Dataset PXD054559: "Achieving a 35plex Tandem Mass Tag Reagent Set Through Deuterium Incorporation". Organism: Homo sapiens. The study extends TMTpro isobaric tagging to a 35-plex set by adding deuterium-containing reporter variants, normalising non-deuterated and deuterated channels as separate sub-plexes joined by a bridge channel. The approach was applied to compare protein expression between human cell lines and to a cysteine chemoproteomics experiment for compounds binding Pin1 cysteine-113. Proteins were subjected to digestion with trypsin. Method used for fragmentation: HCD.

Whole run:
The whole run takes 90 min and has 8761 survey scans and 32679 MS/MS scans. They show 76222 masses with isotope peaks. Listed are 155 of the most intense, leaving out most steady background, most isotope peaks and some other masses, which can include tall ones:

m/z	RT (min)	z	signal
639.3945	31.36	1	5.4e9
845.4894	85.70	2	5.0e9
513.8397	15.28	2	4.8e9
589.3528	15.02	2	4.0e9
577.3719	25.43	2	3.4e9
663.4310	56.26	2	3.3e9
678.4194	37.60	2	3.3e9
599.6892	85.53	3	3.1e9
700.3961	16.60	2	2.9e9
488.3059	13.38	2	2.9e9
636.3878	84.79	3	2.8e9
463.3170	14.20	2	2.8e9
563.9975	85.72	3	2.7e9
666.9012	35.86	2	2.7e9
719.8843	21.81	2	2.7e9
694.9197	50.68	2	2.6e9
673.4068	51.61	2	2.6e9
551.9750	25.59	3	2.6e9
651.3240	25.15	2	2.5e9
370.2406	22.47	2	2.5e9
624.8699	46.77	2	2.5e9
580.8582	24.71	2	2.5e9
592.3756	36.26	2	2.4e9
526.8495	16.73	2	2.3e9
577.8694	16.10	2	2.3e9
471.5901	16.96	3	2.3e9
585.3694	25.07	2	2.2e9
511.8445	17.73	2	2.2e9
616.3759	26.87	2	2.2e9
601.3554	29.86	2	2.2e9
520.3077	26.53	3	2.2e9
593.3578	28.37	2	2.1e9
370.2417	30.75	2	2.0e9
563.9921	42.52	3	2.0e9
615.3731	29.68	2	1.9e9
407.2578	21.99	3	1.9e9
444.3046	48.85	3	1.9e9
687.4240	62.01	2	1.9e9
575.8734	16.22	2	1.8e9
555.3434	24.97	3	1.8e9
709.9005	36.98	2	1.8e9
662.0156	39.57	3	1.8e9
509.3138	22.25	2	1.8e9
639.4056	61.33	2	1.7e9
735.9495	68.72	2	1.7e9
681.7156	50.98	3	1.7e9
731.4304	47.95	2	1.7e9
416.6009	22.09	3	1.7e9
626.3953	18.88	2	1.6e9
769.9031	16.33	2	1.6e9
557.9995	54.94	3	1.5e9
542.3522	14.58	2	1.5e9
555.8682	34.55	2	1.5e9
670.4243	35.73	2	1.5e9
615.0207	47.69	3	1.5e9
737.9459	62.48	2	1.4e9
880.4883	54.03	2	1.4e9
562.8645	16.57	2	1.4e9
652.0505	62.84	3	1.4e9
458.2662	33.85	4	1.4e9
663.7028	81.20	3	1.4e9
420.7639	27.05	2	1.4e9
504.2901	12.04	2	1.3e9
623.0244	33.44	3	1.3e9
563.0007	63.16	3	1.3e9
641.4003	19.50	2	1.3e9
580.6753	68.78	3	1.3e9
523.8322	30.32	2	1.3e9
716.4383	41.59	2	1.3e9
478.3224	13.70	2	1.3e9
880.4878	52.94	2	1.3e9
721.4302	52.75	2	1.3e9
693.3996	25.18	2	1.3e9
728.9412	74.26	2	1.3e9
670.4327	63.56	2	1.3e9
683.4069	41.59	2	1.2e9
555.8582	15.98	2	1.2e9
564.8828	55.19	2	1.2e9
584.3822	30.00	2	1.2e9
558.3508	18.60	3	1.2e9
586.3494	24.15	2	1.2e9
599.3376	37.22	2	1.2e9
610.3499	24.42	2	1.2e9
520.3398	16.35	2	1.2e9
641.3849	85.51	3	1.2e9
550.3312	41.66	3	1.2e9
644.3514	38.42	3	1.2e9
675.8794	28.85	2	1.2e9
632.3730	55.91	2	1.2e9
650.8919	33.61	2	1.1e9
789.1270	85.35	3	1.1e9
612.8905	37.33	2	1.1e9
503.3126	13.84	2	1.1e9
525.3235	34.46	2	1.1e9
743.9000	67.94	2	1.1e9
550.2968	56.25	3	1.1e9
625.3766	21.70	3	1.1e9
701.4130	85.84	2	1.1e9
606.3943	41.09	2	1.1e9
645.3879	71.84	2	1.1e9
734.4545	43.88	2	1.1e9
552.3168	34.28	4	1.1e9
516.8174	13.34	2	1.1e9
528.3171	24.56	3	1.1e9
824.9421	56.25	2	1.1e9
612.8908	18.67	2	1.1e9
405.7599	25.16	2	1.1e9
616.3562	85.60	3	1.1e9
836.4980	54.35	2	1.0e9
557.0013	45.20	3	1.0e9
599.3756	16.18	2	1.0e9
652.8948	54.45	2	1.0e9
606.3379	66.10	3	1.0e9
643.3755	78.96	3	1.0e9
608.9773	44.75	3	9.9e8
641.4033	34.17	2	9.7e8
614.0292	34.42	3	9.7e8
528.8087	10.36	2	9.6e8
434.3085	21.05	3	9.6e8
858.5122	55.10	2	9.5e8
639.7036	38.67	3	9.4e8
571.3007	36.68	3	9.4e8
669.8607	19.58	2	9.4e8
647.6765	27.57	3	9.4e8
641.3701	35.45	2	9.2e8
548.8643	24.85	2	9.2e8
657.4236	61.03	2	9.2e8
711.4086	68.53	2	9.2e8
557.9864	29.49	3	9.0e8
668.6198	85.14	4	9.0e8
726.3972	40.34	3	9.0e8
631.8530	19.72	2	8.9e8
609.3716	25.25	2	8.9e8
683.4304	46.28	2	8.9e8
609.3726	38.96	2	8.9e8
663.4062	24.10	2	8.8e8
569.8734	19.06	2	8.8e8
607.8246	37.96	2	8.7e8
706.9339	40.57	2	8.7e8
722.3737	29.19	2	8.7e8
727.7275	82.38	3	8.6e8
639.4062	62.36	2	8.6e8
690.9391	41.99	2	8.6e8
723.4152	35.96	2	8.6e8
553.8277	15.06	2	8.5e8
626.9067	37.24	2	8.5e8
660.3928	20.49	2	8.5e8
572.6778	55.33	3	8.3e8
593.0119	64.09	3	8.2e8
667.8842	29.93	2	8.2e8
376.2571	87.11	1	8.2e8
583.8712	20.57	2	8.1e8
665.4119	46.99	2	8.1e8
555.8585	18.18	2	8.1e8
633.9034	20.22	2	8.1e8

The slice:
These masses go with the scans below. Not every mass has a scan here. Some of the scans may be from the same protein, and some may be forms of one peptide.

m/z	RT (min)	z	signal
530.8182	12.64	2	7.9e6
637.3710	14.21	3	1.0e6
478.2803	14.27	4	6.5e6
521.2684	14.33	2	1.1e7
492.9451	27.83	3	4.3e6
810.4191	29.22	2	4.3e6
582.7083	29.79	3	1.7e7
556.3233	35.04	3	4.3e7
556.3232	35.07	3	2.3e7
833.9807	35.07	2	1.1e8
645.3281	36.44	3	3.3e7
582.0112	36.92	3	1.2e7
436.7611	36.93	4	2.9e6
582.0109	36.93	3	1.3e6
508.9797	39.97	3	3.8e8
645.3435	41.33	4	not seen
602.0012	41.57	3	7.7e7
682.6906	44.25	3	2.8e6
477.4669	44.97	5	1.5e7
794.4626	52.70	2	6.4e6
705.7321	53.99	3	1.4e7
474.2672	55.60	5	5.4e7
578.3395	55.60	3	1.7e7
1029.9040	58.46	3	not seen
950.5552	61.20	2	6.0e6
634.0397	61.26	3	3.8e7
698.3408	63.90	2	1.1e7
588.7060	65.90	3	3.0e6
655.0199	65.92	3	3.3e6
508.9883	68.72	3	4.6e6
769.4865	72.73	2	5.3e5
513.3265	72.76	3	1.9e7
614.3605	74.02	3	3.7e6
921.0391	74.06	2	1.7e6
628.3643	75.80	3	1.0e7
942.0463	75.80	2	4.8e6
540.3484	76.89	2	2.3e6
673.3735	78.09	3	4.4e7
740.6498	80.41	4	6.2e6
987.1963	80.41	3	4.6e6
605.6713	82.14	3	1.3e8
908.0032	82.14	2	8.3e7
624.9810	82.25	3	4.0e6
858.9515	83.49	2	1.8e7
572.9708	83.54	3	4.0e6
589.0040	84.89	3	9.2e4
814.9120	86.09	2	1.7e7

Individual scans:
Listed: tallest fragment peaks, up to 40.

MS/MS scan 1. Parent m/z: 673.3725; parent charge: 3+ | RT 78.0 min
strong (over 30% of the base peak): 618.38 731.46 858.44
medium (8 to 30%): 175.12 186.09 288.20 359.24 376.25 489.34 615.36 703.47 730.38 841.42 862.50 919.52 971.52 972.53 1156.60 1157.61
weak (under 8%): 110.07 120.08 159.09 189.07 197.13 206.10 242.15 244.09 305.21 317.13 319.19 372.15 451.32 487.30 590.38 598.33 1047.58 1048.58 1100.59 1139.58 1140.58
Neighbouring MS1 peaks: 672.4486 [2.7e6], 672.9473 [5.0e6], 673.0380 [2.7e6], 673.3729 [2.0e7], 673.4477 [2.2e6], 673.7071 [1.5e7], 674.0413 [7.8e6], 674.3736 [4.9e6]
Fragment matches: 175.12 = y1 | 186.09 = int(GQ) | 189.07 = int(MG) | 242.15 = int(QL) | 244.09 = int(QD) | 288.20 = y2 | 305.21 = intact tag | 317.13 = int(MGQ) | 359.24 = y3 | 372.15 = int(QDQ) | 376.25 = b1 | 487.30 = y4 | 489.34 = b2 | 590.38 = a3 | 598.33 = y5-NH3 | 615.36 = y5 | 618.38 = b3 | 703.47 = a4 | 730.38 = y6 | 731.46 = b4 | 841.42 = y7-NH3 | 858.44 = y7 | 862.50 = b5 | 919.52 = b6 | 971.52 = y8 | 972.53 = y8+i | 1047.58 = b7 | 1048.58 = b7+i | 1139.58 = y10-NH3 | 1156.60 = y10 | 1157.61 = y10+i
Suggested sequence: (+304.21)-ALELMGQLQDQQALR
Match probability: 99%

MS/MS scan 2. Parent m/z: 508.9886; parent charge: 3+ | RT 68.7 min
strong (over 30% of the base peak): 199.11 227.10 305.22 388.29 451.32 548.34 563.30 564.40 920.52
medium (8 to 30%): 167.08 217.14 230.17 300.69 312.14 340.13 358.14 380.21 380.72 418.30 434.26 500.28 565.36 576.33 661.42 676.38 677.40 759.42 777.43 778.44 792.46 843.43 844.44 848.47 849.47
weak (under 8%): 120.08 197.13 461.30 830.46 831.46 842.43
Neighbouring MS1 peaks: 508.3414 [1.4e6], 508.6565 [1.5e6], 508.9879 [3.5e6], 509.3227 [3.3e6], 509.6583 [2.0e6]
Fragment matches: 305.22 = intact tag | 434.26 = b1 | 451.32 = y1 | 563.30 = b2 | 564.40 = y2 | 676.38 = b3 | 759.42 = b4-H2O | 777.43 = b4 | 830.46 = b5-H2O | 848.47 = b5
Suggested sequence: (+304.21)-EELTAILK(+304.21)
Match probability: 99%

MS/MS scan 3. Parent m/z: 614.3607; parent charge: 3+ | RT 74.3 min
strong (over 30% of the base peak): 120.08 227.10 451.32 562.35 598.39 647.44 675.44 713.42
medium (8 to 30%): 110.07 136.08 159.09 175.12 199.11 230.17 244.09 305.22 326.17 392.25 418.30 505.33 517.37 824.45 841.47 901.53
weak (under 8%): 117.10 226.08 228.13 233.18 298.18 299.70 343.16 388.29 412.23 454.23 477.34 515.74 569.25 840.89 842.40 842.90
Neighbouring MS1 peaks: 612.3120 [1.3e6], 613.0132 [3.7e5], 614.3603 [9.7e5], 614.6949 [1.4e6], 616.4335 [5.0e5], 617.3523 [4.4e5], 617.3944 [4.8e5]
Fragment matches: 120.08 = immonium F | 199.11 = int(PE-CO) | 227.10 = int(PE) | 228.13 = int(VQ) | 244.09 = int(QD) | 299.70 = y2^2 | 305.22 = intact tag | 326.17 = int(PEV) | 343.16 = int(VQD) | 392.25 = b1 | 412.23 = y4-H2O^2 | 451.32 = y1 | 454.23 = int(PEVQ) | 477.34 = a2 | 505.33 = b2 | 562.35 = b3 | 569.25 = int(PEVQD) | 598.39 = y2 | 647.44 = a4 | 675.44 = b4 | 713.42 = y3 | 824.45 = y4-NH3 | 841.47 = y4 | 901.53 = b6
Suggested sequence: (+304.21)-SIGIPEVQDFK(+304.21)
Match probability: 99%

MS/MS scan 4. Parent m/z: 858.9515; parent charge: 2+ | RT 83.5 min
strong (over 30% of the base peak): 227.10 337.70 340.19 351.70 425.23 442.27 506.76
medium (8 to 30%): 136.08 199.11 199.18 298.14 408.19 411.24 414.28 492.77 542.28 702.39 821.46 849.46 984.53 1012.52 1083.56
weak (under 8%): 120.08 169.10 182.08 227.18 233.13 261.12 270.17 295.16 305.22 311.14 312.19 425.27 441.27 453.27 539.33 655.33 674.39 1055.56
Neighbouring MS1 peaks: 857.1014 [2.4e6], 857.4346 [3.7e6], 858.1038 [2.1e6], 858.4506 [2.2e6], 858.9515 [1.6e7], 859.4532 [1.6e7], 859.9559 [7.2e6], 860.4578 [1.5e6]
Fragment matches: 120.08 = immonium F | 136.08 = immonium Y | 169.10 = int(AP) | 182.08 = y1 | 199.11 = int(PE-CO) | 199.18 = int(LL-CO) | 227.10 = int(PE) | 227.18 = int(LL) | 233.13 = int(PY-CO) | 261.12 = int(PY) | 295.16 = y2 | 298.14 = int(APE) | 305.22 = intact tag | 311.14 = int(YF) | 340.19 = int(PEL) | 408.19 = int(PYF) | 414.28 = a1 | 442.27 = b1 | 453.27 = int(PELL) | 506.76 = b5^2 | 539.33 = b2 | 542.28 = b6^2 | 655.33 = b8^2 | 674.39 = a3 | 702.39 = b3 | 821.46 = a4 | 849.46 = b4 | 984.53 = a5 | 1012.52 = b5 | 1055.56 = a6 | 1083.56 = b6
Suggested sequence: (+304.21)-HPYFYAPELLY
Match probability: 99%

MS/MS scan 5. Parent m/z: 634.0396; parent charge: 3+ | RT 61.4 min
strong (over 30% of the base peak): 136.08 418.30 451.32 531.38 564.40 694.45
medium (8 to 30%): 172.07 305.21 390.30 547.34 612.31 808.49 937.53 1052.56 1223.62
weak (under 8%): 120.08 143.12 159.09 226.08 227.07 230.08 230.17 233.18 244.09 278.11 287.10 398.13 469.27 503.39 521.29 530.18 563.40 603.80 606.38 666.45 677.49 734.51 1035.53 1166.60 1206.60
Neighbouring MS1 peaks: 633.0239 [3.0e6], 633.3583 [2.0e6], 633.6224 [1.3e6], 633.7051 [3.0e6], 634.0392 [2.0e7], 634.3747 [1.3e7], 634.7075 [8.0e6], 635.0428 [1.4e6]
Fragment matches: 136.08 = immonium Y | 172.07 = int(NG) | 226.08 = int(NE-H2O) | 230.08 = int(DN) | 244.09 = int(NE) | 278.11 = int(YN) | 287.10 = int(DNG) | 305.21 = intact tag | 390.30 = a1 | 418.30 = b1 | 451.32 = y1 | 503.39 = a2 | 531.38 = b2 | 564.40 = y2 | 666.45 = a3 | 677.49 = y3 | 694.45 = b3 | 734.51 = y4 | 808.49 = b4 | 937.53 = b5 | 1035.53 = b6-NH3 | 1052.56 = b6 | 1166.60 = b7 | 1206.60 = b8-NH3 | 1223.62 = b8
Suggested sequence: (+304.21)-IIYNEDNGIIK(+304.21)
Match probability: 99%

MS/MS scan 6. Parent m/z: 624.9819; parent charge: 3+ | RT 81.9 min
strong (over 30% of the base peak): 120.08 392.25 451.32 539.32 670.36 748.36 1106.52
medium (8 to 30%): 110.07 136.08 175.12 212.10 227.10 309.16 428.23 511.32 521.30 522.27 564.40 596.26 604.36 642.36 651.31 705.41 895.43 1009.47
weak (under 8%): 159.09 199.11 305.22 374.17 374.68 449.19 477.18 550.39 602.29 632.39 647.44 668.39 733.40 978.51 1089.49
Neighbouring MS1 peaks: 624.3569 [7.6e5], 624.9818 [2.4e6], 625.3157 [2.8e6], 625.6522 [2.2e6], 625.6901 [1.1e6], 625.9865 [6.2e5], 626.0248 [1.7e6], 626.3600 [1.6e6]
Fragment matches: 120.08 = immonium F | 175.12 = y1 | 199.11 = int(PE-CO) | 212.10 = int(PN) | 227.10 = int(PE) | 305.22 = intact tag | 309.16 = int(PPN) | 374.17 = int(FPE) | 374.68 = y6^2 | 392.25 = b1 | 511.32 = a2 | 521.30 = b2-H2O | 522.27 = y4 | 539.32 = b2 | 602.29 = y10^2 | 642.36 = a3 | 651.31 = y5 | 670.36 = b3 | 748.36 = y6 | 895.43 = y7 | 978.51 = b6 | 1009.47 = y8 | 1089.49 = y9-NH3 | 1106.52 = y9
Suggested sequence: (+304.21)-SFMPPNFPEFAER
Match probability: 99%

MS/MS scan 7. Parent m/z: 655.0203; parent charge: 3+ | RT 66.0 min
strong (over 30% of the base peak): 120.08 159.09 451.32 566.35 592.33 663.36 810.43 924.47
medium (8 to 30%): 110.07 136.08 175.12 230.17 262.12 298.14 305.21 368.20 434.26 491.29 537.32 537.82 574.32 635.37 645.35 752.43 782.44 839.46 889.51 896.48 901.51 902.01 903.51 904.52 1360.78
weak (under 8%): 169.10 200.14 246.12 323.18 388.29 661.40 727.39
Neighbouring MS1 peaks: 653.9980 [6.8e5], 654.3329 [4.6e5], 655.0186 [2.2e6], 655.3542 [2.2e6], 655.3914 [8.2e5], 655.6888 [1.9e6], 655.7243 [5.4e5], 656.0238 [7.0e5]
Fragment matches: 120.08 = immonium F | 159.09 = immonium W | 262.12 = int(FN) | 305.21 = intact tag | 368.20 = y3-NH3^2 | 434.26 = b1 | 451.32 = y1 | 566.35 = y2 | 574.32 = b3-H2O | 592.33 = b3 | 635.37 = a4 | 645.35 = b4-H2O | 663.36 = b4 | 752.43 = y3 | 782.44 = a5 | 810.43 = b5 | 839.46 = y4 | 896.48 = a6 | 924.47 = b6
Suggested sequence: (+304.21)-EGTAFNISSWDK(+304.21)
Match probability: 99%

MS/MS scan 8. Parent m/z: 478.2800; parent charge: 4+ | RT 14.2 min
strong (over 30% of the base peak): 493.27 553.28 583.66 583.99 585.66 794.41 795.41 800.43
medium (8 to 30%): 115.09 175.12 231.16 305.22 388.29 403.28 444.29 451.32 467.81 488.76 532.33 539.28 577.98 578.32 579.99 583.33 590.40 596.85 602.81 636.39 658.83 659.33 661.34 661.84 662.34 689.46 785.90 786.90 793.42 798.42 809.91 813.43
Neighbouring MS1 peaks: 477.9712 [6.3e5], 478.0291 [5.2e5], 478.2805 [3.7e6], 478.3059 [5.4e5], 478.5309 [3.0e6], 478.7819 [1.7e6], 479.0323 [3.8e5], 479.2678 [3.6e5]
Fragment matches: 231.16 = b1^2 | 305.22 = intact tag | 403.28 = y4^2 | 451.32 = y1 | 467.81 = y5^2 | 488.76 = b5^2 | 532.33 = y6^2 | 553.28 = b6^2 | 590.40 = y2-NH3 | 596.85 = y7^2 | 602.81 = b7^2 | 689.46 = y3-NH3
Suggested sequence: (+304.21)-RQEEEEVVRK(+304.21)
Match probability: 99%

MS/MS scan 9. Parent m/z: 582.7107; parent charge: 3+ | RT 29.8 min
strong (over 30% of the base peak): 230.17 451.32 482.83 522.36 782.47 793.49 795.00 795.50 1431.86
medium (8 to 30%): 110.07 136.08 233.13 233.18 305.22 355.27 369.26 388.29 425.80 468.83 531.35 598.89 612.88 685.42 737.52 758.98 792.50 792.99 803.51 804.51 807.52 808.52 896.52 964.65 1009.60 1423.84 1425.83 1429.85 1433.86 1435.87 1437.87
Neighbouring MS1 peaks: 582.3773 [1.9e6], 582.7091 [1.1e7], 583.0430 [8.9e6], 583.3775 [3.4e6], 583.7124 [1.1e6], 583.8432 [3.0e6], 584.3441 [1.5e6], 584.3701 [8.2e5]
Fragment matches: 136.08 = immonium Y | 305.22 = intact tag | 369.26 = b1^2 | 425.80 = b2^2 | 451.32 = y1 | 482.83 = b3^2 | 522.36 = y2 | 531.35 = b4^2 | 612.88 = b5^2 | 685.42 = y3 | 737.52 = b1 | 782.47 = y4 | 896.52 = y5 | 964.65 = b3 | 1009.60 = y6
Suggested sequence: (+304.21)-K(+304.21)LNPYAK(+304.21)
Match probability: 99%

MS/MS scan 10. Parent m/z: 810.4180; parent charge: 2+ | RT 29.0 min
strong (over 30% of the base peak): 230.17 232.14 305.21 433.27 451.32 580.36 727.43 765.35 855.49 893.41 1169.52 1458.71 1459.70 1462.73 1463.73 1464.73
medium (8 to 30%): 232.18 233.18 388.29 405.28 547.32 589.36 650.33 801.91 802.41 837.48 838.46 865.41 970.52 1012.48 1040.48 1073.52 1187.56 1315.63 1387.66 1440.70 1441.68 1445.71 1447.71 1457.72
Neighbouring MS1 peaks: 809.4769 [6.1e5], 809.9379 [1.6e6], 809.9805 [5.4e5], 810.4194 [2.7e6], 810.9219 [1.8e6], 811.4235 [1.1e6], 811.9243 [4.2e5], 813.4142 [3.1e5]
Fragment matches: 305.21 = intact tag | 405.28 = a1 | 433.27 = b1 | 451.32 = y1 | 547.32 = b2 | 580.36 = y2 | 650.33 = b3 | 727.43 = y3 | 765.35 = b4 | 801.91 = p-NH3^2 | 802.41 = p-NH3^2+i | 837.48 = y4-H2O | 838.46 = y4-NH3 | 855.49 = y4 | 865.41 = a5 | 893.41 = b5 | 970.52 = y5 | 1012.48 = a6 | 1040.48 = b6 | 1073.52 = y6 | 1169.52 = b7
Suggested sequence: (+304.21)-QNCDQFEK(+304.21)
Match probability: 99%

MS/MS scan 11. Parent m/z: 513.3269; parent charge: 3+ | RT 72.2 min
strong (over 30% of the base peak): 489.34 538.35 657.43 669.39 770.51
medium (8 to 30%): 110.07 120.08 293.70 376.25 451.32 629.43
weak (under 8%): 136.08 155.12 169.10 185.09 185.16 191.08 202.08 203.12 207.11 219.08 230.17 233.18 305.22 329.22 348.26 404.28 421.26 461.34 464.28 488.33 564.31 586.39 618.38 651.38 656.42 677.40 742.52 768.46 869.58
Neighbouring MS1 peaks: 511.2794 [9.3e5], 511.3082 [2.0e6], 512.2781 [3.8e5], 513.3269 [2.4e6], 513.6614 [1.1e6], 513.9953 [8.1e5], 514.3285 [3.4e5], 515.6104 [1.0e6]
Fragment matches: 169.10 = int(PA) | 191.08 = int(MS-CO) | 219.08 = int(MS) | 305.22 = intact tag | 348.26 = a1 | 376.25 = b1 | 451.32 = y1 | 461.34 = a2 | 489.34 = b2 | 538.35 = y2 | 586.39 = b3 | 629.43 = a4 | 651.38 = y3-H2O | 657.43 = b4 | 669.39 = y3 | 742.52 = a5 | 768.46 = y4 | 770.51 = b5 | 869.58 = b6
Suggested sequence: (+304.21)-ALPALVMSK(+304.21)
Match probability: 99%

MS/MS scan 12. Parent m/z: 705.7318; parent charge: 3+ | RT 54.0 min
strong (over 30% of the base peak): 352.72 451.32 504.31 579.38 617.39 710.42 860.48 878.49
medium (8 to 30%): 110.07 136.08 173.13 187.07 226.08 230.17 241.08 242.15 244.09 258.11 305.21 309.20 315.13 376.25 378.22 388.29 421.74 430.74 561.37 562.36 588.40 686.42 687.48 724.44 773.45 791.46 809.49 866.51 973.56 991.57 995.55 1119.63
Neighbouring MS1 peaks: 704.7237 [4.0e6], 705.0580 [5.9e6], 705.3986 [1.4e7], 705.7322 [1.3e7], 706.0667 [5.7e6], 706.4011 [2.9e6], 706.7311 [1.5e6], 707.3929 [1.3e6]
Fragment matches: 187.07 = int(EG) | 242.15 = int(QL) | 258.11 = int(QE) | 305.21 = intact tag | 315.13 = int(QEG) | 376.25 = b1 | 451.32 = y1 | 504.31 = b2 | 561.37 = y2-H2O | 562.36 = y2-NH3 | 579.38 = y2 | 617.39 = b3 | 686.42 = b4-H2O | 710.42 = y3 | 773.45 = b5-H2O | 791.46 = b5 | 809.49 = y4 | 860.48 = b6-H2O | 866.51 = y5 | 878.49 = b6 | 973.56 = b7-H2O | 991.57 = b7 | 995.55 = y6 | 1119.63 = b8
Suggested sequence: (+304.21)-AQLSSSLQEGVMQK(+304.21) with an M+1 precursor
Match probability: 99%

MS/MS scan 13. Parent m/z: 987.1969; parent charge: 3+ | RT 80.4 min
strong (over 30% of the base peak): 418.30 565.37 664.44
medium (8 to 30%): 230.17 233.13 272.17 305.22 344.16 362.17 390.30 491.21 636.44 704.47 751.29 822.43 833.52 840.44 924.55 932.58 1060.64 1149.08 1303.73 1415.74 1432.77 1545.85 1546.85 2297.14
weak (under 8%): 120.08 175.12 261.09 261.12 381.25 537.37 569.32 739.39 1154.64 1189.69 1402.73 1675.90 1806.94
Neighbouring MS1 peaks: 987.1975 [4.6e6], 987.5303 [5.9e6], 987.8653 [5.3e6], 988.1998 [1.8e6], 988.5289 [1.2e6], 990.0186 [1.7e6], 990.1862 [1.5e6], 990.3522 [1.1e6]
Fragment matches: 120.08 = immonium F | 175.12 = y1 | 233.13 = int(PY-CO) | 261.09 = int(EM) | 261.12 = int(PY) | 272.17 = y2 | 305.22 = intact tag | 344.16 = int(PYT-H2O) | 362.17 = int(PYT) | 390.30 = a1 | 418.30 = b1 | 491.21 = int(PYTE) | 537.37 = a2 | 565.37 = b2 | 636.44 = a3 | 664.44 = b3 | 704.47 = y3 | 751.29 = int(PYTEME) | 833.52 = y4 | 924.55 = b5 | 932.58 = y5 | 1060.64 = y6 | 1154.64 = b7 | 1189.69 = y7 | 1303.73 = y8 | 1415.74 = y9-NH3 | 1432.77 = y9 | 1545.85 = y10 | 1546.85 = y10+i
Suggested sequence: (+304.21)-LFVPYTEMEIENEQVEK(+304.21)PR
Match probability: 99%

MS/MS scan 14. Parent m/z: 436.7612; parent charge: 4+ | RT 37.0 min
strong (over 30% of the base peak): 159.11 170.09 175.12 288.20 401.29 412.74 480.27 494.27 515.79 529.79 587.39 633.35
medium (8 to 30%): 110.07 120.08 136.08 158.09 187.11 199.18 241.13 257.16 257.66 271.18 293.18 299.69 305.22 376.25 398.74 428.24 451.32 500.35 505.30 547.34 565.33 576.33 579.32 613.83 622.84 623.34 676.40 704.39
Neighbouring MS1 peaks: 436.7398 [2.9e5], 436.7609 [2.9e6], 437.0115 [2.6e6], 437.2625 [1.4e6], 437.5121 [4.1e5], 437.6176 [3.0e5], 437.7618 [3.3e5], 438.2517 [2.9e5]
Fragment matches: 110.07 = immonium H | 136.08 = immonium Y | 158.09 = y1-NH3 | 159.11 = int(VS-CO) | 175.12 = y1 | 187.11 = int(VS) | 271.18 = y2-NH3 | 288.20 = y2 | 299.69 = b2^2 | 305.22 = intact tag | 401.29 = y3 | 412.74 = b4^2 | 494.27 = b5^2 | 500.35 = y4 | 529.79 = b6^2 | 579.32 = b7^2 | 587.39 = y5 | 613.83 = b8-H2O^2 | 622.84 = b8^2 | 623.34 = b8^2+i | 633.35 = y11-H2O^2
Suggested sequence: (+304.21)-RHPEYAVSVLLR
Match probability: 99%

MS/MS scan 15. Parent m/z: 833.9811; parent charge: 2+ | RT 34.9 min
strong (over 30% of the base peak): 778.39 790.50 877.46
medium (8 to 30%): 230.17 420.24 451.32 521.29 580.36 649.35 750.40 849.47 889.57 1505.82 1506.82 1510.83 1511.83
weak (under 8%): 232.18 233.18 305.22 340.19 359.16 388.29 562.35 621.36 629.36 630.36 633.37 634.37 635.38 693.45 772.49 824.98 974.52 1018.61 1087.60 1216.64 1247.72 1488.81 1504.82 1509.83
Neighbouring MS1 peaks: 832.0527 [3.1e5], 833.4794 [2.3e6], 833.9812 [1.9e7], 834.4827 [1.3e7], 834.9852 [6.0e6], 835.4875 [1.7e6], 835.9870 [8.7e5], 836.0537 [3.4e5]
Fragment matches: 305.22 = intact tag | 340.19 = int(PLE) | 359.16 = int(TQE) | 420.24 = b1 | 451.32 = y1 | 521.29 = b2 | 562.35 = y2-H2O | 580.36 = y2 | 621.36 = a3 | 649.35 = b3 | 693.45 = y3 | 750.40 = a4 | 772.49 = y4-H2O | 778.39 = b4 | 790.50 = y4 | 824.98 = p-H2O^2 | 849.47 = a5 | 877.46 = b5 | 889.57 = y5 | 974.52 = b6 | 1018.61 = y6 | 1087.60 = b7 | 1216.64 = b8 | 1247.72 = y8
Suggested sequence: (+304.21)-DTQEVPLEK(+304.21)
Match probability: 99%

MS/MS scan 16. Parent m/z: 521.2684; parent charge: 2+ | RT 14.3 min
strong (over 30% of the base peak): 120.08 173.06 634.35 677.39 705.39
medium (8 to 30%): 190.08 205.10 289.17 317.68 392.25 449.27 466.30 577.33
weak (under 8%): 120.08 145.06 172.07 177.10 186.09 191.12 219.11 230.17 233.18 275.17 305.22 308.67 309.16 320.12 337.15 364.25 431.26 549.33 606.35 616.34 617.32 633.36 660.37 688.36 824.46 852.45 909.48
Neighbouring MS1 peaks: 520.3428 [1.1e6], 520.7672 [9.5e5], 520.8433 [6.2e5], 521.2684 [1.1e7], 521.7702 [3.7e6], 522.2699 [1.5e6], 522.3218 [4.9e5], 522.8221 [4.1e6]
Fragment matches: 120.08 = immonium F | 172.07 = y2-H2O | 173.06 = y2-NH3 | 177.10 = int(FG-CO) | 186.09 = int(GQ) | 190.08 = y2 | 191.12 = int(AF-CO) | 205.10 = int(FG) | 219.11 = int(AF) | 305.22 = intact tag | 320.12 = y3-NH3 | 337.15 = y3 | 364.25 = a1 | 392.25 = b1 | 431.26 = b2-H2O | 449.27 = b2 | 549.33 = a3 | 577.33 = b3 | 606.35 = a4 | 616.34 = b4-H2O | 617.32 = b4-NH3 | 634.35 = b4 | 677.39 = a5 | 688.36 = b5-NH3 | 705.39 = b5 | 824.46 = a6 | 852.45 = b6 | 909.48 = b7
Suggested sequence: (+304.21)-SGQGAFGN
Match probability: 99%

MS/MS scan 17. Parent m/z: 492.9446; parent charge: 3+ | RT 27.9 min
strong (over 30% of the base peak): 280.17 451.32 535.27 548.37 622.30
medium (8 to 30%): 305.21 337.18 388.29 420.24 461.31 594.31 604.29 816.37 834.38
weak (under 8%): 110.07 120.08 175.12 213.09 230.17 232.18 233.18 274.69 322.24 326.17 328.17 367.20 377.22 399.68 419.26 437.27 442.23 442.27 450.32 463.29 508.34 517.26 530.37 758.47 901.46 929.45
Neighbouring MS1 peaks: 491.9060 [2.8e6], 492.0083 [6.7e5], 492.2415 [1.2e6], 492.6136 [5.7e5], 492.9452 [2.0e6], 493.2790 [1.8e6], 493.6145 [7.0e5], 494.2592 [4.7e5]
Fragment matches: 274.69 = y2^2 | 305.21 = intact tag | 419.26 = y5-H2O^2 | 420.24 = b1 | 451.32 = y1 | 517.26 = b2-H2O | 530.37 = y2-H2O | 535.27 = b2 | 548.37 = y2 | 594.31 = a3 | 604.29 = b3-H2O | 622.30 = b3 | 758.47 = y4 | 816.37 = b5 | 901.46 = a6 | 929.45 = b6
Suggested sequence: (+304.21)-DDSPD(-18.01)LPK(+304.21)
Match probability: 80%

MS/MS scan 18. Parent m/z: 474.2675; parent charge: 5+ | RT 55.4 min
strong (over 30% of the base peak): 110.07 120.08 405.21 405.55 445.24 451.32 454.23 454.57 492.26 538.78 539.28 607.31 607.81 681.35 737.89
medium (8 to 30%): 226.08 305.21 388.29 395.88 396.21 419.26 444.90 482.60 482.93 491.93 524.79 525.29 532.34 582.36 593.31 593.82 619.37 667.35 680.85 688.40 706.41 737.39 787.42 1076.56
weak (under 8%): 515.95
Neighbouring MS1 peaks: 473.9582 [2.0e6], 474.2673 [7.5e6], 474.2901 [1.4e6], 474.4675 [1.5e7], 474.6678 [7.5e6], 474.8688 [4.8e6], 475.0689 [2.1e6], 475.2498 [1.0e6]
Fragment matches: 110.07 = immonium H | 120.08 = immonium F | 305.21 = intact tag | 405.21 = b6^3 | 405.55 = b6^3+i | 451.32 = y1 | 454.23 = b7^3 | 491.93 = b8^3 | 492.26 = b8^3+i | 538.78 = b5^2 | 539.28 = b5^2+i | 582.36 = y2 | 607.31 = b6^2 | 607.81 = b6^2+i | 680.85 = b7^2 | 737.39 = b8^2 | 1076.56 = b5
Suggested sequence: (+304.21)-YREWHHFLVVNMK(+304.21)
Match probability: 99%

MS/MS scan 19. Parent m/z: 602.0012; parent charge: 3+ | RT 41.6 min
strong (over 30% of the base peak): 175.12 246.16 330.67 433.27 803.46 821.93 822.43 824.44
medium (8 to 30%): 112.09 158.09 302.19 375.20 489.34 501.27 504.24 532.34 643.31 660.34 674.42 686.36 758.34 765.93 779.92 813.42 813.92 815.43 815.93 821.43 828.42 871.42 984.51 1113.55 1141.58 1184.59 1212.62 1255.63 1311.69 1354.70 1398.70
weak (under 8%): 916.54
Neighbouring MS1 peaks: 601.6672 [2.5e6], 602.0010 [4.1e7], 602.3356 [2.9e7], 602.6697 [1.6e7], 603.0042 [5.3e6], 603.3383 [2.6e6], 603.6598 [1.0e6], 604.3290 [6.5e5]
Fragment matches: 112.09 = immonium R-NH3 | 158.09 = y1-NH3 | 175.12 = y1 | 246.16 = y2 | 330.67 = y5^2 | 375.20 = y3 | 433.27 = b1 | 501.27 = y8^2 | 504.24 = y4 | 532.34 = b2 | 643.31 = y5-NH3 | 660.34 = y5 | 674.42 = b4 | 686.36 = y12^2 | 758.34 = y6-NH3 | 779.92 = b11^2 | 803.46 = b5 | 871.42 = y7-NH3 | 916.54 = b6 | 984.51 = y8-NH3 | 1113.55 = y9-NH3 | 1184.59 = y10-NH3 | 1255.63 = y11-NH3 | 1354.70 = y12-NH3
Suggested sequence: (+304.21)-QVAAELLDREEAR
Match probability: 99%

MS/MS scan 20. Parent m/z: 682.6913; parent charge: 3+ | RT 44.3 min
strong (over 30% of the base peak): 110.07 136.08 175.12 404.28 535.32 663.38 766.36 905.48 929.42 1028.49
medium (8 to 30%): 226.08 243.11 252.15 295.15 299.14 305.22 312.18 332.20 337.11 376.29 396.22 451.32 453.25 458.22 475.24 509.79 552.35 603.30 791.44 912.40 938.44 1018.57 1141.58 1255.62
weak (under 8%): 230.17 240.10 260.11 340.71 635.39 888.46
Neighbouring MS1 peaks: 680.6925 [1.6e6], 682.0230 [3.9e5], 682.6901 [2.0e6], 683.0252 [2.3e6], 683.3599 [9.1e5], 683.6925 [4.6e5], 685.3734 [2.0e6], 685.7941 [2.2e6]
Fragment matches: 110.07 = immonium H | 136.08 = immonium Y | 175.12 = y1 | 243.11 = int(QN) | 260.11 = int(MQ) | 295.15 = y2-NH3 | 305.22 = intact tag | 312.18 = y2 | 376.29 = a1 | 404.28 = b1 | 458.22 = y3-NH3 | 475.24 = y3 | 535.32 = b2 | 603.30 = y4 | 635.39 = a3 | 663.38 = b3 | 766.36 = y5 | 791.44 = b4 | 888.46 = b5-NH3 | 905.48 = b5 | 912.40 = y6-NH3 | 929.42 = y6 | 1018.57 = b6 | 1028.49 = y7 | 1141.58 = y8 | 1255.62 = y9
Suggested sequence: (+304.21)-VMQQNLVYYQYHR
Match probability: 99%

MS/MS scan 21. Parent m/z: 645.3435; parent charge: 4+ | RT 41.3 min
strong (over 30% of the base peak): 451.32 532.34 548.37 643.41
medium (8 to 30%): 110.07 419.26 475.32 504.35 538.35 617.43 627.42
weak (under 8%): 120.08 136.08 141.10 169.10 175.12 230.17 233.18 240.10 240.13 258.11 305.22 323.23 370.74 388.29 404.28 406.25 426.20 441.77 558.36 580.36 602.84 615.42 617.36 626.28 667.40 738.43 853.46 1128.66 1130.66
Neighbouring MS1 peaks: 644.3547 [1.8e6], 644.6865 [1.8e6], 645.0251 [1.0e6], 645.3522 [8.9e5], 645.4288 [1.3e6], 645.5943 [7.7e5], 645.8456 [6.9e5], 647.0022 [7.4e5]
Fragment matches: 141.10 = int(AP-CO) | 169.10 = int(AP) | 240.10 = int(EQ-H2O) | 240.13 = int(APA) | 258.11 = int(EQ) | 305.22 = intact tag | 404.28 = b1 | 426.20 = int(PAAAD) | 451.32 = y1 | 475.32 = b2 | 538.35 = y2 | 615.42 = a4 | 643.41 = b4 | 667.40 = y3 | 738.43 = y4 | 853.46 = y5
Suggested sequence: (+304.21)-VAPAPAAADAEVEQTDAESK(+304.21)
Match probability: 90%

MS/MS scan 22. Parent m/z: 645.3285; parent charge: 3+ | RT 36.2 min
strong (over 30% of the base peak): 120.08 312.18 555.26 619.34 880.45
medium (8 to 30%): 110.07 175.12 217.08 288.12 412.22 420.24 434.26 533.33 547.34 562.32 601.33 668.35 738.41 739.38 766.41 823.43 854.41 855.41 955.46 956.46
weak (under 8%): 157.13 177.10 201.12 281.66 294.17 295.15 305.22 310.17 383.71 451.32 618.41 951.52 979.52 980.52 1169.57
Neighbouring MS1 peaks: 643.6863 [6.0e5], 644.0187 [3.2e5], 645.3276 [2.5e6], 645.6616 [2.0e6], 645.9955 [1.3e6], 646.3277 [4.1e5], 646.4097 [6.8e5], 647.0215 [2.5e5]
Fragment matches: 110.07 = immonium H | 120.08 = immonium F | 175.12 = y1 | 201.12 = int(VT) | 217.08 = int(TD) | 288.12 = int(TDA) | 294.17 = y2-H2O | 295.15 = y2-NH3 | 305.22 = intact tag | 312.18 = y2 | 434.26 = b1 | 555.26 = y5 | 562.32 = b2 | 601.33 = b3-H2O | 619.34 = b3 | 668.35 = y6 | 738.41 = a4 | 739.38 = y7 | 766.41 = b4 | 823.43 = b5 | 854.41 = y8 | 855.41 = y8+i | 880.45 = b6 | 951.52 = a7 | 955.46 = y9 | 956.46 = y9+i | 979.52 = b7 | 980.52 = b7+i
Suggested sequence: (+304.21)-EQGFGGVTDAIGADHR
Match probability: 99%

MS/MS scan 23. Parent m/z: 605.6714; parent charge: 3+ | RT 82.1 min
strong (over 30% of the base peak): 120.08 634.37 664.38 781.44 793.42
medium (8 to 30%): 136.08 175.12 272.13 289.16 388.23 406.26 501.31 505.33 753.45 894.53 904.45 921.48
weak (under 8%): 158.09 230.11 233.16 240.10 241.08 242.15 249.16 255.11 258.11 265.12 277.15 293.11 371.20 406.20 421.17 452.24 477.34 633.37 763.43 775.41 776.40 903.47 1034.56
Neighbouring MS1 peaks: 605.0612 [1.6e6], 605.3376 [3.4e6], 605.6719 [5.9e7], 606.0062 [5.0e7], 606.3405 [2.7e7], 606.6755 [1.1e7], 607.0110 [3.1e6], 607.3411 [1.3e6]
Fragment matches: 120.08 = immonium F | 136.08 = immonium Y | 158.09 = y1-NH3 | 175.12 = y1 | 230.11 = int(QE-CO) | 240.10 = int(QE-H2O) | 242.15 = int(LQ) | 249.16 = int(YI-CO) | 258.11 = int(QE) | 265.12 = int(EY-CO) | 272.13 = y2-NH3 | 277.15 = int(YI) | 289.16 = y2 | 293.11 = int(EY) | 371.20 = y3-NH3 | 388.23 = y3 | 406.20 = int(EYI) | 406.26 = b1 | 421.17 = int(QEY) | 452.24 = y7-H2O^2 | 477.34 = a2 | 501.31 = y4 | 505.33 = b2 | 634.37 = b3 | 664.38 = y5 | 753.45 = a4 | 763.43 = b4-H2O | 775.41 = y6-H2O | 781.44 = b4 | 793.42 = y6 | 894.53 = b5 | 903.47 = y7-H2O | 904.45 = y7-NH3 | 921.48 = y7 | 1034.56 = y8
Suggested sequence: (+304.21)-TVEFLQEYIVNR
Match probability: 99%

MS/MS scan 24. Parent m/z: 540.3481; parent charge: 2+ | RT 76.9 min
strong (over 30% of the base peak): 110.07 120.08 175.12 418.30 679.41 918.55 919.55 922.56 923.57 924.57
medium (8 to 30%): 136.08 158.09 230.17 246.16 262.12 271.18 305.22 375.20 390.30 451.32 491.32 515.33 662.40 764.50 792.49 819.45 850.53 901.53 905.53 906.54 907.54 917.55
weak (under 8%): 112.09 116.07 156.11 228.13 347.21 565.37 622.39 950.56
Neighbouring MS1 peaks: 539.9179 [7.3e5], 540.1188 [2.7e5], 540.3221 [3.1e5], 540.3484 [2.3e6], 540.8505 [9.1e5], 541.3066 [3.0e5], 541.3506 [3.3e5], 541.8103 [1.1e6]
Fragment matches: 112.09 = immonium R-NH3 | 120.08 = immonium F | 158.09 = y1-NH3 | 175.12 = y1 | 228.13 = int(GGL) | 262.12 = int(FGG) | 271.18 = y2-NH3 | 305.22 = intact tag | 375.20 = int(FGGL) | 390.30 = a1 | 418.30 = b1 | 515.33 = y5 | 565.37 = b2 | 622.39 = b3 | 662.40 = y6 | 679.41 = b4 | 764.50 = a5 | 792.49 = b5
Suggested sequence: (+304.21)-LFGGLLR
Match probability: 99%

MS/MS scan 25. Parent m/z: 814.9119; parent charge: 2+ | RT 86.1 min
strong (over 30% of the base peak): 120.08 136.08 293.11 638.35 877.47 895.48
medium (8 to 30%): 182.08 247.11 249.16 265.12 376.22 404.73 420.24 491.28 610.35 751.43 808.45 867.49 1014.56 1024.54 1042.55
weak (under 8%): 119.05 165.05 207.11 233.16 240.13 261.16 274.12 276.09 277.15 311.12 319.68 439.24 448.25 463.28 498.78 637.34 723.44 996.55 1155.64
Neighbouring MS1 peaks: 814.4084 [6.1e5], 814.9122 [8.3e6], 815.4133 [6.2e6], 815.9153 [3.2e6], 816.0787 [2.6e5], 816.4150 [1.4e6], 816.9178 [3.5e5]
Fragment matches: 120.08 = immonium F | 136.08 = immonium Y | 182.08 = y1 | 233.16 = int(FL-CO) | 249.16 = int(LY-CO) | 261.16 = int(FL) | 277.15 = int(LY) | 293.11 = y2-H2O | 311.12 = y2 | 420.24 = b1 | 463.28 = a2 | 491.28 = b2 | 610.35 = a3 | 638.35 = b3 | 723.44 = a4 | 751.43 = b4 | 808.45 = b5 | 867.49 = a6 | 877.47 = b6-H2O | 895.48 = b6 | 1014.56 = a7 | 1024.54 = b7-H2O | 1042.55 = b7 | 1155.64 = b8
Suggested sequence: (+304.21)-DAFLGSFLYEY
Match probability: 99%

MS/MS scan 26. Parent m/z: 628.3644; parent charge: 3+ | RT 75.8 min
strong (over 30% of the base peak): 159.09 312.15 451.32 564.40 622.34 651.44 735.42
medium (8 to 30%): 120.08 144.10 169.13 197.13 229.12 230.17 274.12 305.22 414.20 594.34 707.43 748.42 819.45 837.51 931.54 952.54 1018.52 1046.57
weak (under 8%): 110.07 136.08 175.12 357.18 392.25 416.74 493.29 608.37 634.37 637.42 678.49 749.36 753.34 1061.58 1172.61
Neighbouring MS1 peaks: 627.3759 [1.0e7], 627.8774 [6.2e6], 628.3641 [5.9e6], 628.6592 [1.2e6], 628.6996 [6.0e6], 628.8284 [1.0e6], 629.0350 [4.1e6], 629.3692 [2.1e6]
Fragment matches: 159.09 = immonium W | 169.13 = int(PV-CO) | 197.13 = int(PV) | 274.12 = int(WS) | 305.22 = intact tag | 312.15 = int(PVD) | 392.25 = b1 | 451.32 = y1 | 493.29 = b2 | 564.40 = y2 | 594.34 = a3 | 622.34 = b3 | 651.44 = y3 | 707.43 = a4 | 735.42 = b4 | 837.51 = y4 | 931.54 = b6 | 952.54 = y5 | 1046.57 = b7
Suggested sequence: (+304.21)-STELPVDWSIK(+304.21)
Match probability: 99%

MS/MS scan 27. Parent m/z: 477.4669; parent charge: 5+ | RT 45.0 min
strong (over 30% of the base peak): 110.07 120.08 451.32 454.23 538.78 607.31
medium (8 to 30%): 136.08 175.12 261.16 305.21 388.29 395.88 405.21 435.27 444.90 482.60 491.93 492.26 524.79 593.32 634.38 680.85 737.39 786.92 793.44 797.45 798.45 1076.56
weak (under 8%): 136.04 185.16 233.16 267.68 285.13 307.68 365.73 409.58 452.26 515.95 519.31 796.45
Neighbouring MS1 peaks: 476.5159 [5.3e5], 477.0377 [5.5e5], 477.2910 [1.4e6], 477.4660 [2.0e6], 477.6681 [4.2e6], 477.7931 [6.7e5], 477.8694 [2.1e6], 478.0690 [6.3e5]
Compared with scan 18, the neutral mass is about 16.00 Da heavier. Shared peaks include scan 18's b5^2, b6^2, b6^3, b7^2, b7^3, b8^2, b8^3 and y1.
Fragment matches: 110.07 = immonium H | 120.08 = immonium F | 136.08 = immonium Y | 233.16 = int(FL-CO) | 261.16 = int(FL) | 285.13 = int(HF) | 305.21 = intact tag | 405.21 = b6^3 | 451.32 = y1 | 454.23 = b7^3 | 491.93 = b8^3 | 492.26 = b8^3+i | 538.78 = b5^2 | 607.31 = b6^2 | 680.85 = b7^2 | 737.39 = b8^2 | 786.92 = b9^2 | 1076.56 = b5
Suggested sequence: (+304.21)-YREWHHFLVVNM(+15.99)K(+304.21)
Match probability: 95%

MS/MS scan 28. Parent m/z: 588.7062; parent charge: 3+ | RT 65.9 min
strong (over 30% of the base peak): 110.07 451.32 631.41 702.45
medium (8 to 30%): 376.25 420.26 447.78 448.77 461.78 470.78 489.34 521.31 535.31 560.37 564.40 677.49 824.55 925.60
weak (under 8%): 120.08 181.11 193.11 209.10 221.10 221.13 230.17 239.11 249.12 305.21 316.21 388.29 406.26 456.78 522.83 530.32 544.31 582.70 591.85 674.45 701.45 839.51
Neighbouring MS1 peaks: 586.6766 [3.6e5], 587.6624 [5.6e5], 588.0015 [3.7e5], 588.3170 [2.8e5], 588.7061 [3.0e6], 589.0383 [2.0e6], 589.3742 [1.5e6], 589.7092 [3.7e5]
Fragment matches: 110.07 = immonium H | 120.08 = immonium F | 181.11 = int(AH-CO) | 209.10 = int(AH) | 221.10 = int(HT-H2O) | 221.13 = int(TF-CO) | 239.11 = int(HT) | 249.12 = int(TF) | 305.21 = intact tag | 376.25 = b1 | 420.26 = b6^2 | 451.32 = y1 | 461.78 = b7-H2O^2 | 470.78 = b7^2 | 489.34 = b2 | 522.83 = y6-H2O^2 | 535.31 = b8-H2O^2 | 544.31 = b8^2 | 560.37 = b3 | 564.40 = y2 | 582.70 = p-H2O^3 | 591.85 = b9-H2O^2 | 631.41 = b4 | 674.45 = a5 | 677.49 = y3 | 702.45 = b5 | 824.55 = y4 | 839.51 = b6 | 925.60 = y5
Suggested sequence: (+304.21)-AIAAAHTFLLK(+304.21)
Match probability: 99%

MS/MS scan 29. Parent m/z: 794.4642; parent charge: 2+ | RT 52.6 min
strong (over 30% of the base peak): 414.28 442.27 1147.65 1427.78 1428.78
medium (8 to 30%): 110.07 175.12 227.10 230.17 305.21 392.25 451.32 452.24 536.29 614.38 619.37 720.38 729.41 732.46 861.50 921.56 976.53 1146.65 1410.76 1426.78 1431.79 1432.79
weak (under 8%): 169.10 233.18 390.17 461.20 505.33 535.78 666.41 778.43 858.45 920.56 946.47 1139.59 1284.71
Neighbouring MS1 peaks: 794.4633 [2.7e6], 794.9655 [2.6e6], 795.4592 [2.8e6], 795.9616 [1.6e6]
Fragment matches: 110.07 = immonium H | 175.12 = y1 | 305.21 = intact tag | 390.17 = int(PEY) | 414.28 = a1 | 442.27 = b1 | 461.20 = int(PEYA) | 535.78 = b7-H2O^2 | 920.56 = y8 | 1146.65 = y10
Suggested sequence: (+304.21)-HPEYAVSVLLR
Match probability: 90%
Probably co-isolated: (+304.21)-SLNLEDYK(+304.21)/2 at m/z 795.46, with 451.32 = y1 | 505.33 = b2 | 614.38 = y2 | 619.37 = b3 | 729.41 = y3 | 732.46 = b4 | 858.45 = y4 | 861.50 = b5 | 976.53 = b6 | 1139.59 = b7

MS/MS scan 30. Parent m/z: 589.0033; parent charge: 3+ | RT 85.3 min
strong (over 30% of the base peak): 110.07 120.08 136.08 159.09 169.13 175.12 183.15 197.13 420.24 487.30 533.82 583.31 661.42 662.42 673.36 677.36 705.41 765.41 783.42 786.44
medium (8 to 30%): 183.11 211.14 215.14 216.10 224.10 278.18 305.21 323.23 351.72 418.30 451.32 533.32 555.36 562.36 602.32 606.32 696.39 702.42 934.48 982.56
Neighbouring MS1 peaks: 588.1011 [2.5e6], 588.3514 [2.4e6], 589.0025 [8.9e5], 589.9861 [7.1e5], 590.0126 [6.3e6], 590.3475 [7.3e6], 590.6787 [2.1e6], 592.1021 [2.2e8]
Fragment matches: 136.08 = immonium Y | 175.12 = y1 | 305.21 = intact tag | 420.24 = b1 | 487.30 = y4 | 583.31 = b2 | 602.32 = y5 | 673.36 = y6 | 696.39 = b3 | 765.41 = b4-H2O | 783.42 = b4 | 786.44 = y7 | 982.56 = y9
Suggested sequence: (+304.21)-DYLSPVLADLAQR
Match probability: 90%

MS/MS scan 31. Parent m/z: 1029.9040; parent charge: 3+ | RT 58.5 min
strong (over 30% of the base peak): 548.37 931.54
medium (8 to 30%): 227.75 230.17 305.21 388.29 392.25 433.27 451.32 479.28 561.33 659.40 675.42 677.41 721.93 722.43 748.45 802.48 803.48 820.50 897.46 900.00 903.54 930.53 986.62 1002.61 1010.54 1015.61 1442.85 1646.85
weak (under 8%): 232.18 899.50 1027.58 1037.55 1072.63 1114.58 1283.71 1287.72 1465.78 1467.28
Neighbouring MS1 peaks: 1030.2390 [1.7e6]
Fragment matches: 305.21 = intact tag | 392.25 = b1 | 451.32 = y1 | 479.28 = b2 | 548.37 = y2 | 659.40 = y3-H2O | 677.41 = y3 | 721.93 = b8^2 | 722.43 = b8^2+i | 748.45 = y4 | 897.46 = b6 | 899.50 = b11^2 | 900.00 = b11^2+i | 1010.54 = b7 | 1015.61 = y7 | 1072.63 = y8 | 1442.85 = b8
Suggested sequence: (+304.21)-SSPYGTLK(+304.21)PEEMSGPGLAEPK(+304.21)
Match probability: 99%

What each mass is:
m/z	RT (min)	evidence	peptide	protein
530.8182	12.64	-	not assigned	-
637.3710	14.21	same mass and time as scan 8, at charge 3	(+304.21)-RQEEEEVVRK(+304.21)	YTHDF1
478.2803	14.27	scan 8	(+304.21)-RQEEEEVVRK(+304.21)	YTHDF1
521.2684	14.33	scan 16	(+304.21)-SGQGAFGN	RPL4
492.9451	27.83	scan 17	(+304.21)-DDSPD(-18.01)LPK(+304.21) (uncertain)	ALB of Bos taurus, a contaminant, if the peptide is right
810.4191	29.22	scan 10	(+304.21)-QNCDQFEK(+304.21)	ALB of Bos taurus, a contaminant
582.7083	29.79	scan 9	(+304.21)-K(+304.21)LNPYAK(+304.21)	RPL4
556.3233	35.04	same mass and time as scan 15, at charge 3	(+304.21)-DTQEVPLEK(+304.21)	YTHDF1 (or a close relative)
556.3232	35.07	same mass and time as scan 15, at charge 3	(+304.21)-DTQEVPLEK(+304.21)	YTHDF1 (or a close relative)
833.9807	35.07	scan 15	(+304.21)-DTQEVPLEK(+304.21)	YTHDF1 (or a close relative)
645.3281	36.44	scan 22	(+304.21)-EQGFGGVTDAIGADHR	DHODH
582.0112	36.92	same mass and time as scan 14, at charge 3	(+304.21)-RHPEYAVSVLLR	ALB of Bos taurus, a contaminant
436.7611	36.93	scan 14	(+304.21)-RHPEYAVSVLLR	ALB of Bos taurus, a contaminant
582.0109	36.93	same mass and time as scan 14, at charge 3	(+304.21)-RHPEYAVSVLLR	ALB of Bos taurus, a contaminant
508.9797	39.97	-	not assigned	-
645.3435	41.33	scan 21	(+304.21)-VAPAPAAADAEVEQTDAESK(+304.21)	AKAP8
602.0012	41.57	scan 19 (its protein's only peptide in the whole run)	(+304.21)-QVAAELLDREEAR	FRA10AC1 (rests on one peptide)
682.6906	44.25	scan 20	(+304.21)-VMQQNLVYYQYHR	CRTAP
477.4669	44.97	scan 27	(+304.21)-YREWHHFLVVNM(+15.99)K(+304.21)	PEBP1
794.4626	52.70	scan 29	(+304.21)-HPEYAVSVLLR	ALB of Bos taurus, a contaminant
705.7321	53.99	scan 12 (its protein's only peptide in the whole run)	(+304.21)-AQLSSSLQEGVMQK(+304.21) with an M+1 precursor	NSD2 (rests on one peptide)
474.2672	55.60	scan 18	(+304.21)-YREWHHFLVVNMK(+304.21)	PEBP1
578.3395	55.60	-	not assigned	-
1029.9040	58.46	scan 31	(+304.21)-SSPYGTLK(+304.21)PEEMSGPGLAEPK(+304.21)	PRRC2B
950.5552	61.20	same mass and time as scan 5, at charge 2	(+304.21)-IIYNEDNGIIK(+304.21)	RPL4
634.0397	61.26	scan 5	(+304.21)-IIYNEDNGIIK(+304.21)	RPL4
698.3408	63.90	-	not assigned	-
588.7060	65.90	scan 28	(+304.21)-AIAAAHTFLLK(+304.21)	CRTAP
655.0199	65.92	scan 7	(+304.21)-EGTAFNISSWDK(+304.21)	PRRC2B
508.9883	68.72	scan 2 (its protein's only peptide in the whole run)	(+304.21)-EELTAILK(+304.21)	CHD2 (rests on one peptide)
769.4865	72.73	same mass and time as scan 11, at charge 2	(+304.21)-ALPALVMSK(+304.21)	RPL4
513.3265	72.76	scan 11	(+304.21)-ALPALVMSK(+304.21)	RPL4
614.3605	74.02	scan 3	(+304.21)-SIGIPEVQDFK(+304.21)	MACF1
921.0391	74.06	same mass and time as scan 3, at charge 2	(+304.21)-SIGIPEVQDFK(+304.21)	MACF1
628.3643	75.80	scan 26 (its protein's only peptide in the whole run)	(+304.21)-STELPVDWSIK(+304.21)	DONSON (rests on one peptide)
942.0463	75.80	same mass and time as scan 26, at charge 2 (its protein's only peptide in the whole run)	(+304.21)-STELPVDWSIK(+304.21)	DONSON (rests on one peptide)
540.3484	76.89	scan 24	(+304.21)-LFGGLLR	CRTAP
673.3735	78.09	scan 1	(+304.21)-ALELMGQLQDQQALR	HIP1R
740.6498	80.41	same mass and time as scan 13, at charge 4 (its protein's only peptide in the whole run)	(+304.21)-LFVPYTEMEIENEQVEK(+304.21)PR	CHM (rests on one peptide)
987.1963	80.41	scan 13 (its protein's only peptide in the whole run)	(+304.21)-LFVPYTEMEIENEQVEK(+304.21)PR	CHM (rests on one peptide)
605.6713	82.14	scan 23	(+304.21)-TVEFLQEYIVNR	AKAP8
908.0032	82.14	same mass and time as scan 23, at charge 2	(+304.21)-TVEFLQEYIVNR	AKAP8
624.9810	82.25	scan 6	(+304.21)-SFMPPNFPEFAER	MACF1
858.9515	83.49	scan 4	(+304.21)-HPYFYAPELLY	ALB of Bos taurus, a contaminant
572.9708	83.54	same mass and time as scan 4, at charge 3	(+304.21)-HPYFYAPELLY	ALB of Bos taurus, a contaminant
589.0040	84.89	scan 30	(+304.21)-DYLSPVLADLAQR	GFM2
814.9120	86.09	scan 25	(+304.21)-DAFLGSFLYEY	ALB of Bos taurus, a contaminant

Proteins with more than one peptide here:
- Scans 3 and 6: 2 peptides of Microtubule-actin cross-linking factor 1, isoforms 6/7 (MACF1, O94854). These scans cover residues 135-147 and 200-210 of its 3515 residues.
- Scans 4, 10, 14, 25 and 29: 5 peptides of Albumin (ALB, P02769, Bos taurus), a common contaminant. These scans cover residues 169-179, 347-357, 360-371 and 413-420 of its 607 residues. Scan 17 may belong here too.
- Scans 5, 9, 11 and 16: 4 peptides of Large ribosomal subunit protein uL4 (RPL4, P36578). These scans cover residues 87-94, 132-140, 209-219 and 327-333 of its 427 residues.
- Scans 7 and 31: 2 peptides of Protein PRRC2B (PRRC2B, Q5JSZ5). These scans cover residues 893-904 and 1690-1710 of its 2229 residues.
- Scans 8 and 15: 2 peptides of YTH domain-containing family protein 1 (YTHDF1, Q9BYJ9). These scans cover residues 507-515 and 542-551 of its 559 residues. 1 of the peptides could also come from a close relative.
- Scans 20, 24 and 28: 3 peptides of Cartilage-associated protein (CRTAP, O75718). These scans cover residues 108-114, 164-174 and 330-342 of its 401 residues.
- Scans 21 and 23: 2 peptides of A-kinase anchor protein 8 (AKAP8, O43823). These scans cover residues 429-440 and 667-686 of its 692 residues.